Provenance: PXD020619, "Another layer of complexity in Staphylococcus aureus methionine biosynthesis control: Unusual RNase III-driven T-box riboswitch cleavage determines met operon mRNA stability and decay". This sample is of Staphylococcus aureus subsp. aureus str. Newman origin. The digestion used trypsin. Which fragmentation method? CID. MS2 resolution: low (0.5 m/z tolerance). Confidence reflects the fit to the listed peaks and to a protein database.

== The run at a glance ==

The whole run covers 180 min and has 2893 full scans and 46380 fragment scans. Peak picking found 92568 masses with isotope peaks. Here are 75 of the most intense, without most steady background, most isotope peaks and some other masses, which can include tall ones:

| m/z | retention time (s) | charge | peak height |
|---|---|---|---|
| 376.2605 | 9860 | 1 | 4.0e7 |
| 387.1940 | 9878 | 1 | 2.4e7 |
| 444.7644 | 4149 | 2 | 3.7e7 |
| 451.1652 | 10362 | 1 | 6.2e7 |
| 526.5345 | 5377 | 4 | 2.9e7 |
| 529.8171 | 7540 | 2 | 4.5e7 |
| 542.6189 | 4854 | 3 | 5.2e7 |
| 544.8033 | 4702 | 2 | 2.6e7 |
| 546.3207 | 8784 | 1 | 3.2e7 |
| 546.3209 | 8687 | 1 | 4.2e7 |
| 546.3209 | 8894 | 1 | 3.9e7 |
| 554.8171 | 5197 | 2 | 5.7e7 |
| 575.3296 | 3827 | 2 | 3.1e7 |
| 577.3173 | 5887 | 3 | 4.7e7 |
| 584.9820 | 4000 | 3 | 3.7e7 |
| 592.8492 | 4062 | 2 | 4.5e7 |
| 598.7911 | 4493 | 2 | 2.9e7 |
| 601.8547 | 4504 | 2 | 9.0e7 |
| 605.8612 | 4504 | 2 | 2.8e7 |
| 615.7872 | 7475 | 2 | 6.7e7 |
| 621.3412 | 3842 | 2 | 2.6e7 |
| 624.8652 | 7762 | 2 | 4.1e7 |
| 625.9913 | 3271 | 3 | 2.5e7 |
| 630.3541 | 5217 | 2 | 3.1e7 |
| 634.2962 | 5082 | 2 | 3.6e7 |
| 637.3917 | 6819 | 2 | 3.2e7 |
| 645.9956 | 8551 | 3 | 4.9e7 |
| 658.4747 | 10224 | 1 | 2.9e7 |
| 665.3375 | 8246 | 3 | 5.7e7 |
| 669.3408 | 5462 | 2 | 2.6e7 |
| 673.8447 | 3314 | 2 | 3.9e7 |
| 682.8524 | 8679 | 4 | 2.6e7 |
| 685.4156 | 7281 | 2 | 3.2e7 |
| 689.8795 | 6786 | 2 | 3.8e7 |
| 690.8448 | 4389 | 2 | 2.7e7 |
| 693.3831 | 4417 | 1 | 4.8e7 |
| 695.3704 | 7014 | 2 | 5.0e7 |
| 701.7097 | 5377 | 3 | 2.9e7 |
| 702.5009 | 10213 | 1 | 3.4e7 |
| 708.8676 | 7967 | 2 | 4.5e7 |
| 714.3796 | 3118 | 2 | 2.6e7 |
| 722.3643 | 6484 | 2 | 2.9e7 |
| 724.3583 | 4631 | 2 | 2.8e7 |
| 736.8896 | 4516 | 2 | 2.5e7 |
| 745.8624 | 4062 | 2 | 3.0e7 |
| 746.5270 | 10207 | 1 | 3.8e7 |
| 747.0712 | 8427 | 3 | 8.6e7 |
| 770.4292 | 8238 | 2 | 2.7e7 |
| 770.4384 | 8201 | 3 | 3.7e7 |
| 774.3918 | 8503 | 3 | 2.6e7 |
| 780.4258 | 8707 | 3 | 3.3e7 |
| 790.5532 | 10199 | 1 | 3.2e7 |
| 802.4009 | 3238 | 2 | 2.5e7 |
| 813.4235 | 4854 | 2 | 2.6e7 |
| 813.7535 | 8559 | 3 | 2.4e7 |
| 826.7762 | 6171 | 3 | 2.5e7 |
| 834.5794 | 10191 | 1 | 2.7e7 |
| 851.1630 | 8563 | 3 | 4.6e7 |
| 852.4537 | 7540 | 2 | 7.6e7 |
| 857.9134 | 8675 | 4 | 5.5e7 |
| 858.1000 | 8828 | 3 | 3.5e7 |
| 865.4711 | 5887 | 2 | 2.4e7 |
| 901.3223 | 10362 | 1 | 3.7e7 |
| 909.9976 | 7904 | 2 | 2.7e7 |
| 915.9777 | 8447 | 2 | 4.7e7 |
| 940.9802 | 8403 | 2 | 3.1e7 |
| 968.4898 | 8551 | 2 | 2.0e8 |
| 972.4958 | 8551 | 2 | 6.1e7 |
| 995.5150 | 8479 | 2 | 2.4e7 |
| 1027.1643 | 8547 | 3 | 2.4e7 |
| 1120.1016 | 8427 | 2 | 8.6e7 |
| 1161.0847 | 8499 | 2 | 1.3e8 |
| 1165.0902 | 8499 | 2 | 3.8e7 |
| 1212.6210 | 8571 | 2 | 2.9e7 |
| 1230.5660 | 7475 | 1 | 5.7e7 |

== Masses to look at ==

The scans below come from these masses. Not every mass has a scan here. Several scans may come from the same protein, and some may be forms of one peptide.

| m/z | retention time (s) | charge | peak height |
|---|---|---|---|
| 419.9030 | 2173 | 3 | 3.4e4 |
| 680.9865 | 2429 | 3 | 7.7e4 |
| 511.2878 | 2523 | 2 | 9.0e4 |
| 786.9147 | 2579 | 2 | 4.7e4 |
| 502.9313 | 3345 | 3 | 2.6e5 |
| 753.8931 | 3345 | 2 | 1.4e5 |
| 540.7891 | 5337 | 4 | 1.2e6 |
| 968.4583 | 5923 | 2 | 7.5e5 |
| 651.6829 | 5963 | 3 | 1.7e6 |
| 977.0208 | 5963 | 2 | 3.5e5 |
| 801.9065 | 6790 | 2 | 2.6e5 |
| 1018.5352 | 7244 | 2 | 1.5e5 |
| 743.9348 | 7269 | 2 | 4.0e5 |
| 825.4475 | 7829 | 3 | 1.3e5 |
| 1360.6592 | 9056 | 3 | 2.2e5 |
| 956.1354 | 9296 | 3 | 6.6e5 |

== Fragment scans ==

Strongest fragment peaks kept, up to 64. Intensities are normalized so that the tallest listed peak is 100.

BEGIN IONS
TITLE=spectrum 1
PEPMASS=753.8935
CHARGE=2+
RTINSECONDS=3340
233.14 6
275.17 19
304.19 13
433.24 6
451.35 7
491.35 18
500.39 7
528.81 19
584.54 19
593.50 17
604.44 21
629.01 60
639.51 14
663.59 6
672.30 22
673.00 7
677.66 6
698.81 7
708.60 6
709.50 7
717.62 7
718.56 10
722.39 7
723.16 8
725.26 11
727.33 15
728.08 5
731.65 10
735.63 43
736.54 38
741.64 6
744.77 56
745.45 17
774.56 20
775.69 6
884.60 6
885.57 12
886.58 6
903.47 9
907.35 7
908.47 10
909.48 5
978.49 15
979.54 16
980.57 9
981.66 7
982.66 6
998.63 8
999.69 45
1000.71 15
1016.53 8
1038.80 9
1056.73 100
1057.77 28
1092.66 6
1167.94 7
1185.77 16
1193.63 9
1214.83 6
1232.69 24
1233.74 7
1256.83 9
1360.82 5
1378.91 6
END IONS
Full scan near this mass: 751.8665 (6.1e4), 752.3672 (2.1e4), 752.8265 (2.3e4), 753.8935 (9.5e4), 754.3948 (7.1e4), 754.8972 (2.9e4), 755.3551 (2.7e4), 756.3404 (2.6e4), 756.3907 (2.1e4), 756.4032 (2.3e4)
Top hit: YSAEGPQGLLTDKK, 99%
Source protein: FMN-dependent NADH:quinone oxidoreductase (azoR, Q99X11)
Fragment ions: 1056.73 (y10); 629.01 (y12++); 744.77 (precursor-H2O++); 999.69 (y9); 1057.77 (y10 isotope); 1232.69 (b12); 604.44 (y5); 774.56 (y7); 584.54 (y11-H2O++); 528.81 (y10++); 275.17 (y2); 491.35 (y4); 593.50 (y11++); 1185.77 (y11); 1000.71 (y9 isotope); 304.19 (b3-H2O); 885.57 (y8-NH3 or b9-H2O); 1256.83 (y12); 903.47 (b9); 998.63 (b10-H2O); 1016.53 (b10); 717.62 (y6); 451.35 (b4); 500.39 (y9++); 1233.74 (b12 isotope); 663.59 (y13-H2O++); 233.14 (b2-H2O); 433.24 (b4-H2O); 775.69 (y7 isotope); 884.60 (y8-H2O); 1360.82 (b13)

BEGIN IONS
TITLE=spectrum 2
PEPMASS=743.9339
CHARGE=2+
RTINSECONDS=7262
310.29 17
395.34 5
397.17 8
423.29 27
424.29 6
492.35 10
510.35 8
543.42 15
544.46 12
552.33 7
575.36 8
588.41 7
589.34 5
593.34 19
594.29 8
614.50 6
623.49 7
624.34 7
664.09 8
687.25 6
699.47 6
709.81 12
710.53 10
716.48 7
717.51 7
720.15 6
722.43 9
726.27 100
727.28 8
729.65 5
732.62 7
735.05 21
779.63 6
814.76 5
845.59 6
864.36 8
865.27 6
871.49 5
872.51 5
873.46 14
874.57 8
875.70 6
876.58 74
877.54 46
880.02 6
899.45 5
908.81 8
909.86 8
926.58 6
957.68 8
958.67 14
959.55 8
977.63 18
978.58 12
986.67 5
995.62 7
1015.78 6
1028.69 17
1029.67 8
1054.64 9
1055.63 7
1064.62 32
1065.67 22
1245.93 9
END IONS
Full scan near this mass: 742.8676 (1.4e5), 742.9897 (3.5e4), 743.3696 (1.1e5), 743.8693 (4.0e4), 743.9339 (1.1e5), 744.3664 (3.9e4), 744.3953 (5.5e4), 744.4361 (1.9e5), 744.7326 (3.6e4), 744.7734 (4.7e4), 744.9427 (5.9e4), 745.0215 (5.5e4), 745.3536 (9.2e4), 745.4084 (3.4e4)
Top hit: [Delta:H(2)C(2)]-LGIISTPGVAYLTR, 75%
Source protein: Phosphoglucosamine mutase (glmM, A6QJ02), if the peptide is right
Fragment ions: 876.58 (y8); 877.54 (y8 isotope); 1064.62 (y10); 423.29 (b4); 1065.67 (y10 isotope); 735.05 (precursor-H2O++); 593.34 (b6-H2O); 977.63 (y9); 310.29 (b3); 978.58 (y9 isotope); 492.35 (b5-H2O); 722.43 (y6); 510.35 (b5); 594.29 (b6-H2O isotope); 552.33 (y4); 623.49 (y5); 779.63 (y7); 424.29 (b4 isotope); 395.34 (a4)

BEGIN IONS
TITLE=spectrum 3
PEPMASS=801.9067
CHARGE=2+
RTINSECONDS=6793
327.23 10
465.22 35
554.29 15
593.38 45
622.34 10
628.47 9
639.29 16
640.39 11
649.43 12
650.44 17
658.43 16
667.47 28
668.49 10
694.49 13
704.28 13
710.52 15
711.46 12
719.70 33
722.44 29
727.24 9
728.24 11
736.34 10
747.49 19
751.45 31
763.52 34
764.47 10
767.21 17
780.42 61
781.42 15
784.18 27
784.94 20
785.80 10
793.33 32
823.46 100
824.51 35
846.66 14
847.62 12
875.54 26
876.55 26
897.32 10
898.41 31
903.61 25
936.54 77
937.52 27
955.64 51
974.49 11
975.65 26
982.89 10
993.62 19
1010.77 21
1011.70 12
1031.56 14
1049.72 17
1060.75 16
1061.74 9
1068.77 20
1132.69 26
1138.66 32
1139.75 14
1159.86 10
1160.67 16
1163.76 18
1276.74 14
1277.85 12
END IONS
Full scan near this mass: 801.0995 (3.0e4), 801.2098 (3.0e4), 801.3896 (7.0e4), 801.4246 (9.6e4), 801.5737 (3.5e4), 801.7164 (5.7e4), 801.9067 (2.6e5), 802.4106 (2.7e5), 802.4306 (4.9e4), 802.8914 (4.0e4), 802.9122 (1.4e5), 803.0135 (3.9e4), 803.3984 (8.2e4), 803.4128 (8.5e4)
Top hit: YYLNLITEKPSDF, 99%
Source protein: UDP-N-acetylglucosamine 2-epimerase (non-hydrolyzing) (mnaA, A0A0H3KHZ3)
Fragment ions: 823.46 (y7); 936.54 (y8); 780.42 (b6); 593.38 (y5); 465.22 (y4); 824.51 (y7 isotope); 763.52 (b6-NH3); 1138.66 (b9); 793.33 (precursor-H2O++); 722.44 (y6); 667.47 (b5); 937.52 (y8 isotope); 993.62 (b8-NH3); 1163.76 (y10); 1049.72 (y9); 650.44 (b5-NH3); 554.29 (b4); 781.42 (b6 isotope); 1139.75 (b9 isotope); 1276.74 (y11); 649.43 (b5-H2O); 1277.85 (y11 isotope); 327.23 (b2); 668.49 (b5 isotope); 764.47 (b6-NH3 isotope)

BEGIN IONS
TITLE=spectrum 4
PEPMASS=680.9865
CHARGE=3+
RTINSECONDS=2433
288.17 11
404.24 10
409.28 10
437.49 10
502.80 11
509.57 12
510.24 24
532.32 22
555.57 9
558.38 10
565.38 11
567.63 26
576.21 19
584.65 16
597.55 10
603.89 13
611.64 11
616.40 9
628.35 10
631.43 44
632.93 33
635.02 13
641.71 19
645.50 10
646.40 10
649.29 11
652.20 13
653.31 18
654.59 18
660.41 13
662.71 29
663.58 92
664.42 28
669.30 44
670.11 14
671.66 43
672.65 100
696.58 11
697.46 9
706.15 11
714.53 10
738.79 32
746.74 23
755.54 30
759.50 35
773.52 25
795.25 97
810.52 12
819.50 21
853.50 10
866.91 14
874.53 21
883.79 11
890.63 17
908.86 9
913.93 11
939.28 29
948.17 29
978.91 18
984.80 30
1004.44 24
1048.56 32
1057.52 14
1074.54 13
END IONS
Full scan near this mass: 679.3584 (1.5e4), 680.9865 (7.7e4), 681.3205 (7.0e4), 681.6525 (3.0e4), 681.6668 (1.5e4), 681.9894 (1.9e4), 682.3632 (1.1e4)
Top hit: YQHTTAATYNMQVQQEK, 99%
Source protein: Oligopeptidase F (pepF, A0A0H3KGB8)
Fragment ions: 631.43 (y5); 759.50 (y6); 632.93 (b11-H2O++); 755.54 (b13++); 948.17 (b16++); 773.52 (b7); 532.32 (y4); 819.50 (b14++); 874.53 (b8); 890.63 (y7); 584.65 (y9++); 635.02 (y10++); 883.79 (b15++); 502.80 (y8++); 706.15 (y12++ or b12++); 404.24 (y3)

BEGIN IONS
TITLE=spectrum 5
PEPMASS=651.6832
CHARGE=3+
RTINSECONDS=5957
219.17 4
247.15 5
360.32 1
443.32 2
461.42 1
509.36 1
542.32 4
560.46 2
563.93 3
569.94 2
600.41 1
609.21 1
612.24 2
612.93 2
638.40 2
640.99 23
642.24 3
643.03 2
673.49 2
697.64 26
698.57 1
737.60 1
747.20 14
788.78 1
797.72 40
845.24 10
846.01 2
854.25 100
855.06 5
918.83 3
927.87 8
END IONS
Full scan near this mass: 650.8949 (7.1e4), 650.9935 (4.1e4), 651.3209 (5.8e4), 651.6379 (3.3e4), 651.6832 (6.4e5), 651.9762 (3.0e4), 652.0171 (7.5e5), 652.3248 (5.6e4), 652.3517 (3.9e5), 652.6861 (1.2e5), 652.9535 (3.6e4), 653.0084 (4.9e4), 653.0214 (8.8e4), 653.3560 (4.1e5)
Top hit: VFLTVLGNDKEVENTFK, 99%
Source protein: Ribosome-binding factor A (rbfA, A6QGG9)
Fragment ions: 854.25 (y15++); 797.72 (y14++); 697.64 (y12++); 640.99 (y11++); 747.20 (y13++); 845.24 (y15-H2O++); 927.87 (y16++); 247.15 (b2); 542.32 (b5-H2O); 219.17 (a2); 569.94 (y15+++); 560.46 (b5); 673.49 (b6); 612.24 (y10++); 638.40 (y5); 360.32 (b3); 509.36 (y4)

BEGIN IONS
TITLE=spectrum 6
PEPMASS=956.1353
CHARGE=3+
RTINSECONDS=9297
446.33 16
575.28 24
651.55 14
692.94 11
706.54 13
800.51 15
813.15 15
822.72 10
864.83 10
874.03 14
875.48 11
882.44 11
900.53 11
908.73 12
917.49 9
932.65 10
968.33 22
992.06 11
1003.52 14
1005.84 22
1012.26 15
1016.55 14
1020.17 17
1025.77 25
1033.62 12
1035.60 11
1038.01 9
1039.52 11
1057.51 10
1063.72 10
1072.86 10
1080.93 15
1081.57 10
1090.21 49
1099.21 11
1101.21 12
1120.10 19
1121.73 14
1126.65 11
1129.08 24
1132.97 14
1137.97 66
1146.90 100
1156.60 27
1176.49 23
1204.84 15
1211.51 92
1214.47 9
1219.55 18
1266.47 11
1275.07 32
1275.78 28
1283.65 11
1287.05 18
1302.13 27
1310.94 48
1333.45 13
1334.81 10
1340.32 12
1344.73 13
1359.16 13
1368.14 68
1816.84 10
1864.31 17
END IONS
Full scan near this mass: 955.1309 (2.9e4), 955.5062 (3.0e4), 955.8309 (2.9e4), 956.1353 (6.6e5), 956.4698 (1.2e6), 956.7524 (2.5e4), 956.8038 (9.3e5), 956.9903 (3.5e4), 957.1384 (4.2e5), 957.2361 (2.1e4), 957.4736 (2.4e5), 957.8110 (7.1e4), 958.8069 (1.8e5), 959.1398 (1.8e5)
Top hit: STIQYISDLVDEVEKLTDEIEQANN, 99%
Source protein: Oligopeptidase F (pepF, A0A0H3KGB8)
Fragment ions: 1146.90 (b20++); 1211.51 (b21++); 1368.14 (b24++); 1137.97 (y20++); 1090.21 (b19++); 1310.94 (b23++); 1275.07 (b22++ or y11); 1025.77 (b18++); 575.28 (y5); 968.33 (b17++); 1219.55 (y21++); 446.33 (y4); 800.51 (y7-NH3); 1016.55 (y9-NH3 or b18-H2O++); 1003.52 (b9-H2O); 874.03 (y15++); 706.54 (b6); 1033.62 (y9); 908.73 (b8 or b16-H2O++); 1266.47 (b22-H2O++); 932.65 (y8); 917.49 (b16++)

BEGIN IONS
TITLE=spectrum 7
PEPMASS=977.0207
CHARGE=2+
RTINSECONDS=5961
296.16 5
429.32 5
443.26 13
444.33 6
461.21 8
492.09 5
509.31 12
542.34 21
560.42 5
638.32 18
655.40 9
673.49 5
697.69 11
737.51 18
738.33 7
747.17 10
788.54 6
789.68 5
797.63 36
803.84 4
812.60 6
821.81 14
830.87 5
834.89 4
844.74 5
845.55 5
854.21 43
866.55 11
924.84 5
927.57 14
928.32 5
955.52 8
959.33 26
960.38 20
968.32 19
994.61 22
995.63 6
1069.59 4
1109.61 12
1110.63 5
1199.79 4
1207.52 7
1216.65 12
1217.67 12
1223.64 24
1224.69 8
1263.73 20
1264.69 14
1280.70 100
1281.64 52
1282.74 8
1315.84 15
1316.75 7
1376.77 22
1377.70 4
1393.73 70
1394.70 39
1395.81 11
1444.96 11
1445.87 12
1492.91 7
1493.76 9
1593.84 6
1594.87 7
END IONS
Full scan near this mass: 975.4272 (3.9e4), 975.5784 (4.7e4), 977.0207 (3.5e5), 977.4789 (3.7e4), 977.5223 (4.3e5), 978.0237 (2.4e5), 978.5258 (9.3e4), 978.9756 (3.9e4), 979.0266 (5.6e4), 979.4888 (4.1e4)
The same neutral mass as scan 5, in a different charge state and at about the same time. Recurring here: that scan's b6, y4, y5, y12++, y13++, y14++, y15++ and y16++.
Top hit: VFLTVLGNDKEVENTFK, 99%
Source protein: Ribosome-binding factor A (rbfA, A6QGG9)
Fragment ions: 1280.70 (y11); 1393.73 (y12); 1281.64 (y11 isotope); 854.21 (y15++); 1394.70 (y12 isotope); 797.63 (y14++); 1223.64 (y10); 994.61 (y8); 1376.77 (y12-NH3); 542.34 (b5-H2O); 968.32 (precursor-H2O++); 737.51 (y6); 638.32 (y5); 1315.84 (b12); 927.57 (y16++); 443.26 (b4-H2O); 509.31 (y4); 1216.65 (b11); 1109.61 (y9); 866.55 (y7); 697.69 (y12++); 747.17 (y13++); 655.40 (b6-H2O); 1224.69 (y10 isotope); 461.21 (b4); 1492.91 (y13); 1316.75 (b12 isotope); 738.33 (y6 isotope); 1594.87 (y14 isotope); 995.63 (y8 isotope); 788.54 (y14-H2O++); 1593.84 (y14); 560.42 (b5); 673.49 (b6); 1110.63 (y9 isotope); 1377.70 (y12-NH3 isotope); 1069.59 (b10-H2O); 1199.79 (b11-NH3)

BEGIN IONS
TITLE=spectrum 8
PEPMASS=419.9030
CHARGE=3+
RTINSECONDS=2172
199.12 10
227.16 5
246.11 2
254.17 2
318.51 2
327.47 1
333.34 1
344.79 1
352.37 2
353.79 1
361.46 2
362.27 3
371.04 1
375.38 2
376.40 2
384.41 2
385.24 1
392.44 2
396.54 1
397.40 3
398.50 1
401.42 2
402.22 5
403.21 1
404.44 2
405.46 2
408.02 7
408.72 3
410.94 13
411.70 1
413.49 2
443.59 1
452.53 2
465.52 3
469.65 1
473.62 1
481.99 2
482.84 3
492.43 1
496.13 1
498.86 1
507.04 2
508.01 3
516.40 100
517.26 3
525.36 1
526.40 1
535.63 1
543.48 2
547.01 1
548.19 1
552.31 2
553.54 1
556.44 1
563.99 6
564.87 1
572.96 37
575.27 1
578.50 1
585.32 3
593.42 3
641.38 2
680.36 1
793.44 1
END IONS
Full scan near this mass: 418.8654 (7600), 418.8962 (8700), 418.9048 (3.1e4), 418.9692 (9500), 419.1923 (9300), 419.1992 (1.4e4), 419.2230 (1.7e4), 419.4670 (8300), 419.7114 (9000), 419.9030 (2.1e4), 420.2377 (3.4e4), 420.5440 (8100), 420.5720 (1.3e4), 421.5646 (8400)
Top hit: IITHLQQYNK, 98%
Source protein: 3-dehydroquinate dehydratase (aroD, A6QFB2)
Fragment ions: 516.40 (y8++); 572.96 (y9++); 199.12 (a2); 227.16 (b2); 397.40 (y6++); 552.31 (y4)

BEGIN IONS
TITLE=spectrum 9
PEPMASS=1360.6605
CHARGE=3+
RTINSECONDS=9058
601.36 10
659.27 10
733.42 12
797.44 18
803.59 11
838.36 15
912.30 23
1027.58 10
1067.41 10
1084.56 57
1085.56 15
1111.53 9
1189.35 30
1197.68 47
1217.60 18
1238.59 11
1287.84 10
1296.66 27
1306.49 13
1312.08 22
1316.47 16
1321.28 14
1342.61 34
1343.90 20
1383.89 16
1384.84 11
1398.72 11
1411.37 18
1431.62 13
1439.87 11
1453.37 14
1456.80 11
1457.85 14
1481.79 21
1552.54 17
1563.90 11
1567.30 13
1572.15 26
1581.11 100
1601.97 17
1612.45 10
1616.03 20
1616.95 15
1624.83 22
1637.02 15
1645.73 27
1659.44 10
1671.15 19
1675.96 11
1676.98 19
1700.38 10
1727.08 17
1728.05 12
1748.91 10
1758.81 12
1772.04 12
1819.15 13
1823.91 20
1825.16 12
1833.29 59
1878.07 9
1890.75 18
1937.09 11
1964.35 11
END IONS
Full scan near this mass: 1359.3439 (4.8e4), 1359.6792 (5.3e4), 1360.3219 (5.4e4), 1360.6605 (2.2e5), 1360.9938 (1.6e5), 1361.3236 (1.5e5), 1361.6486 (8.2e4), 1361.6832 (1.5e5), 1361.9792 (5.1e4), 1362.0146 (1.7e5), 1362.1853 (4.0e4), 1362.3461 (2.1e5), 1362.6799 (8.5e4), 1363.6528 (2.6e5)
Top hit: ISVDPDYEPEISIEDSKNYIFGALSVLGDDYTNMLR with an M+1 precursor, 45%; or ISVDPDYEPEISIEDSKN[Deamidated]YIFGALSVLGDDYTNMLR, 40%
Deamidation and a 13C precursor both add about 1 Da.
Source protein: Oligopeptidase F (pepF, A0A0H3KGB8)
Fragment ions for the leading candidate: 1581.11 (y28++); 1833.29 (y32++); 1084.56 (y9); 1197.68 (y10); 1189.35 (y21++); 1296.66 (y11); 1645.73 (y29++); 912.30 (y24+++ or y7); 1624.83 (y15); 1823.91 (y32-H2O++); 1411.37 (y25++); 1890.75 (y33++); 797.44 (y6); 1727.08 (y30++); 1085.56 (y9 isotope); 1772.04 (y16); 1027.58 (y8)

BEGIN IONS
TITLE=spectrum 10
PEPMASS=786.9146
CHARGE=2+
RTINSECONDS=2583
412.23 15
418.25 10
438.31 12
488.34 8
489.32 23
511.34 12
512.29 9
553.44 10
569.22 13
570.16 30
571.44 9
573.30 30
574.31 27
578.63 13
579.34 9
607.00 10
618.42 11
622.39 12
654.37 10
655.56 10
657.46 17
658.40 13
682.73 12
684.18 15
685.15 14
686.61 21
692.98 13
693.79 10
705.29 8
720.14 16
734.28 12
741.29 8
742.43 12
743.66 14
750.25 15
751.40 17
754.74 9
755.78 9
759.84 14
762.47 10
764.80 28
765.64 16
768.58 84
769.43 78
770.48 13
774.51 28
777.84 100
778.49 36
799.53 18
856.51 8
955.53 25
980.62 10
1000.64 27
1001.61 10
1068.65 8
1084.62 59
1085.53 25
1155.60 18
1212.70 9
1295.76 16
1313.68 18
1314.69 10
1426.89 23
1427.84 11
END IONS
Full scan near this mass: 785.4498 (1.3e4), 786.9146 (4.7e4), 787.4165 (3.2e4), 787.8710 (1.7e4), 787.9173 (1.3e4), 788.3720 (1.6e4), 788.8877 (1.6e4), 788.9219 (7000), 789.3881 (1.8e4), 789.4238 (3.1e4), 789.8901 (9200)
Top hit: SVTERPEGVEAGTLK, 99%
Source protein: UDP-N-acetylglucosamine 2-epimerase (non-hydrolyzing) (mnaA, A0A0H3KHZ3)
Fragment ions: 777.84 (precursor-H2O++); 1084.62 (b10); 573.30 (b5); 774.51 (y8); 1000.64 (y10); 955.53 (b9); 1085.53 (b10 isotope); 489.32 (y5); 1426.89 (b14); 1313.68 (b13); 1155.60 (b11); 799.53 (b7); 1295.76 (b13-H2O); 743.66 (y14++); 618.42 (y6); 1427.84 (b14 isotope); 418.25 (y4); 1314.69 (b13 isotope); 1001.61 (y10 isotope); 1212.70 (b12); 856.51 (b8)

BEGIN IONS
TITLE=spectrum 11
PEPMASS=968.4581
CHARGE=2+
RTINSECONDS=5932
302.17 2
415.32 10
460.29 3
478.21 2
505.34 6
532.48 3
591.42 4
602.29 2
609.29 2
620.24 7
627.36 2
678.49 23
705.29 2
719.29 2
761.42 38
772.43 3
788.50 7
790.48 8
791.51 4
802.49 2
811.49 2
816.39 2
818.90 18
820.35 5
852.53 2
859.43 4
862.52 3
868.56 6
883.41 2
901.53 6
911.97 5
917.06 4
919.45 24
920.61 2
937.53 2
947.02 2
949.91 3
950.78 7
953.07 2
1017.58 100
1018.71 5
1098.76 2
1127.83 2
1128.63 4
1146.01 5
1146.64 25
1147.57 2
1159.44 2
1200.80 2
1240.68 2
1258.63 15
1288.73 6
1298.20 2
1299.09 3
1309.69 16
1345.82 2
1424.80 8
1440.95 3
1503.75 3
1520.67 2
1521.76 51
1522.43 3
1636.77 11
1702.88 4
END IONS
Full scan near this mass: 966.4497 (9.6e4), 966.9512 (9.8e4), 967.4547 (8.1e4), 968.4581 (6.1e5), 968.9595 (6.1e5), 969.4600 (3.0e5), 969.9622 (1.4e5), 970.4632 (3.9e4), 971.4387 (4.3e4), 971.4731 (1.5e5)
Top hit: ISVDPDYEPEISIEDSK, 99%
Source protein: Oligopeptidase F (pepF, A0A0H3KGB8)
Fragment ions: 1017.58 (y9); 1521.76 (y13); 761.42 (y13++); 1146.64 (y10); 919.45 (b8); 678.49 (y6); 818.90 (y14++); 1309.69 (y11); 1258.63 (b11); 1636.77 (y14); 415.32 (b4); 790.48 (b7); 1424.80 (y12); 901.53 (b8-H2O); 868.56 (y15++); 1018.71 (y9 isotope); 911.97 (y16++); 1702.88 (b15); 591.42 (y5); 791.51 (y7); 859.43 (y15-H2O++); 1128.63 (y10-H2O); 772.43 (b7-H2O); 1503.75 (y13-H2O); 460.29 (y4-H2O); 1345.82 (b12); 1147.57 (y10 isotope); 1240.68 (b11-H2O); 478.21 (y4); 627.36 (b6)

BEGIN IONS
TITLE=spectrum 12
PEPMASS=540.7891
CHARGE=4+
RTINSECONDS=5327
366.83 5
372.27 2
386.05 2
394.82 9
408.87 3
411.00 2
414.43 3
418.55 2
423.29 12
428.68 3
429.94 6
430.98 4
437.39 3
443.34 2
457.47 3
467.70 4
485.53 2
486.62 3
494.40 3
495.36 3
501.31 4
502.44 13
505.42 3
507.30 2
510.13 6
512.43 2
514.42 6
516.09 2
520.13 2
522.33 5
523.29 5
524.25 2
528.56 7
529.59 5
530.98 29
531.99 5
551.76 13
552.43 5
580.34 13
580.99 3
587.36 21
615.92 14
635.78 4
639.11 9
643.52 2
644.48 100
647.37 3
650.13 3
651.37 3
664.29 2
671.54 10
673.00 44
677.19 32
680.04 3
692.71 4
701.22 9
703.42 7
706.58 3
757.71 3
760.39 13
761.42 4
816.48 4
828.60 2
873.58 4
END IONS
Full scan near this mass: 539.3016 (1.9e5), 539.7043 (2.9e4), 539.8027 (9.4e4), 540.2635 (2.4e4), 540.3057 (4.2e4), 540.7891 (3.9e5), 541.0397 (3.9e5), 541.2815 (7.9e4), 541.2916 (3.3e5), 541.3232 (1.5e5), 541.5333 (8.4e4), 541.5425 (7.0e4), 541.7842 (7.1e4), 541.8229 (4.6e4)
Top hit: none found

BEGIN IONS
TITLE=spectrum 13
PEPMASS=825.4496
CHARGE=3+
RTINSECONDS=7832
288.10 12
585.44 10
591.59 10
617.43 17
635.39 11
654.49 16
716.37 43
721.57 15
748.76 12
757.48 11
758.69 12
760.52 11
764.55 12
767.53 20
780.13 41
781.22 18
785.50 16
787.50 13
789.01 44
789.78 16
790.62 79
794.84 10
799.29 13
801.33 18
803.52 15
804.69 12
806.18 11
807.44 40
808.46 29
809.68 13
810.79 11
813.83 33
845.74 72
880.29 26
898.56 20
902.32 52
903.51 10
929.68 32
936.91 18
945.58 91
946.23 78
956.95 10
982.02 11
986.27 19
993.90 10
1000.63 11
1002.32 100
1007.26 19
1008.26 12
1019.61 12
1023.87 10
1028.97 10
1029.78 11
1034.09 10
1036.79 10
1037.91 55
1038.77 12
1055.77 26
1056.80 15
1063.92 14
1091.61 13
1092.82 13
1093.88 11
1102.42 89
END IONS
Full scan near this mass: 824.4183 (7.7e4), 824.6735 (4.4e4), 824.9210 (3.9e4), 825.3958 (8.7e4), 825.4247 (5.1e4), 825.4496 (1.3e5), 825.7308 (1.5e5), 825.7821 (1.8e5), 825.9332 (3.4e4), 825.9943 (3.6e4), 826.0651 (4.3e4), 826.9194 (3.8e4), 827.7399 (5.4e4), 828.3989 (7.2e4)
Top hit: DGVEALSLIQQHQPELVITDIR, 99%
Source protein: Transcriptional regulatory protein HptR (hptR, Q99X00)
Fragment ions: 1002.32 (y17++); 945.58 (y16++); 1102.42 (y19++); 845.74 (y14++); 1037.91 (y18++); 902.32 (y15++); 789.01 (y13++); 716.37 (y6); 929.68 (b17++); 1055.77 (y9); 880.29 (b16++); 767.53 (b8-H2O); 898.56 (b9); 986.27 (b18++); 617.43 (y5); 785.50 (b8); 1056.80 (y9 isotope); 288.10 (y2); 1036.79 (b19++); 585.44 (b6)

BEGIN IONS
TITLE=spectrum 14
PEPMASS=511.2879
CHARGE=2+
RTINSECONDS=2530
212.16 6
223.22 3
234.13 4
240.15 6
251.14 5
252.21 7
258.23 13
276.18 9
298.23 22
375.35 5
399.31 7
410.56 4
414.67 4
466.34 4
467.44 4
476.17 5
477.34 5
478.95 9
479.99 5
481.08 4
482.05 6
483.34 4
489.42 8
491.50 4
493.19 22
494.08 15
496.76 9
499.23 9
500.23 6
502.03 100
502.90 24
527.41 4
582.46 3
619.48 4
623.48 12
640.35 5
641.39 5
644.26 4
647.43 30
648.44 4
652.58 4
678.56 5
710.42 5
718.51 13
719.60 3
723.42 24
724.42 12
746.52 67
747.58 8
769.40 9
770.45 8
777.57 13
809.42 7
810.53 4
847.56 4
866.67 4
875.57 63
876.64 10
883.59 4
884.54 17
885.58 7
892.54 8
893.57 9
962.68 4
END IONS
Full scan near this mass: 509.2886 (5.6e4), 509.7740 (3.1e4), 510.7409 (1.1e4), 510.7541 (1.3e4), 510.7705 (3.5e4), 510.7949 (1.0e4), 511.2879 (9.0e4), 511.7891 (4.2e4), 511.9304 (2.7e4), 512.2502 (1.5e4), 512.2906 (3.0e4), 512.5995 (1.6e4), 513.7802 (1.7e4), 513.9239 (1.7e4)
Top hit: RLETFVEK, 98%
Source protein: ABC transporter, ATP-binding protein (NWMN_1954, A0A0H3K9N2)
Fragment ions: 502.03 (precursor-H2O++); 746.52 (b6); 875.57 (b7); 647.43 (b5); 258.23 (y2-H2O); 718.51 (a6); 623.48 (y5); 876.64 (b7 isotope); 276.18 (y2); 747.58 (b6 isotope); 399.31 (b3); 252.21 (b2-H2O); 375.35 (y3); 648.44 (b5 isotope); 483.34 (b4-NH3); 619.48 (a5)

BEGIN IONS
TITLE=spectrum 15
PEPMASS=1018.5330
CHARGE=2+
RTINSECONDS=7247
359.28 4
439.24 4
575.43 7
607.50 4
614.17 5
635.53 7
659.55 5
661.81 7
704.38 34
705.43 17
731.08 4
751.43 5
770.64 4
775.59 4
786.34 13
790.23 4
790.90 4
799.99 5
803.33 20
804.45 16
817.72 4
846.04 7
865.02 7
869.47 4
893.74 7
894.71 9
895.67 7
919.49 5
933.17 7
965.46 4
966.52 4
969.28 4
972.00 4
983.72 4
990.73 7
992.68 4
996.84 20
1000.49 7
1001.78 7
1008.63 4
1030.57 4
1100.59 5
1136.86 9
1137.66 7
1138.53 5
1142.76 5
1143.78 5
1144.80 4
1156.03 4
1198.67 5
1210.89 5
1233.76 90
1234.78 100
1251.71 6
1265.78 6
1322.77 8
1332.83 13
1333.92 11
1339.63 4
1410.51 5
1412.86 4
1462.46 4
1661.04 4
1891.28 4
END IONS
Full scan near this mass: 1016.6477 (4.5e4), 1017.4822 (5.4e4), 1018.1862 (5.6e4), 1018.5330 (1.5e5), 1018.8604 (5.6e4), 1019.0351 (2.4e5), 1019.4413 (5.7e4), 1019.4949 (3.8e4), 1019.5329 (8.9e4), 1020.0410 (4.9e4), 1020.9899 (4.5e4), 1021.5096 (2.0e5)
Top hit: [Carbamidomethyl]-LFEQEVPEIYDGTVIVK, 85%
Source protein: Transcription termination/antitermination protein NusA (nusA, A0A0H3K8E2)
Fragment ions: 1233.76 (y11); 704.38 (b5); 803.33 (b6); 705.43 (b5 isotope); 1332.83 (y12); 786.34 (b6-NH3); 1333.92 (y12 isotope); 1136.86 (y10); 894.71 (y8); 575.43 (b4); 990.73 (y9-NH3); 1142.76 (b9); 775.59 (a6); 359.28 (y3)

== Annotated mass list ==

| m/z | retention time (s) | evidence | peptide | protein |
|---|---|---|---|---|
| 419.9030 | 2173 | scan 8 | IITHLQQYNK | aroD |
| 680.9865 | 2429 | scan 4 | YQHTTAATYNMQVQQEK | pepF |
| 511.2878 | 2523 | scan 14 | RLETFVEK | ABC transporter, ATP-binding protein (A0A0H3K9N2) |
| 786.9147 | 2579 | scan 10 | SVTERPEGVEAGTLK | mnaA |
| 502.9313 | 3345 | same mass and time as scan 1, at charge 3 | YSAEGPQGLLTDKK | azoR |
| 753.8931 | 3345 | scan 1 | YSAEGPQGLLTDKK | azoR |
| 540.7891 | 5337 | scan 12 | unlabelled | - |
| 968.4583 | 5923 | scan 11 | ISVDPDYEPEISIEDSK | pepF |
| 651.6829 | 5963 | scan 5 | VFLTVLGNDKEVENTFK | rbfA |
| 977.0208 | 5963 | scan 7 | VFLTVLGNDKEVENTFK | rbfA |
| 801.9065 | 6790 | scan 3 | YYLNLITEKPSDF | mnaA |
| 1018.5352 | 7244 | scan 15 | [Carbamidomethyl]-LFEQEVPEIYDGTVIVK | nusA |
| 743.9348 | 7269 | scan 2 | [Delta:H(2)C(2)]-LGIISTPGVAYLTR (uncertain) | glmM, if the peptide is right |
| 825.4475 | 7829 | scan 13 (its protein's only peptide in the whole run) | DGVEALSLIQQHQPELVITDIR | hptR (rests on one peptide) |
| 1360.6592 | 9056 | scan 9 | ISVDPDYEPEISIEDSKNYIFGALSVLGDDYTNMLR with an M+1 precursor (uncertain) | pepF |
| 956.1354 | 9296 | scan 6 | STIQYISDLVDEVEKLTDEIEQANN | pepF |

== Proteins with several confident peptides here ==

- Scans 3 and 10: 2 peptides of UDP-N-acetylglucosamine 2-epimerase (non-hydrolyzing) (mnaA, A0A0H3KHZ3). These scans cover residues 302-316 and 364-376 of its 376 residues.
- Scans 4, 6, 9 and 11: 4 peptides of Oligopeptidase F (pepF, A0A0H3KGB8). These scans cover residues 224-240, 304-339 and 580-604 of its 604 residues.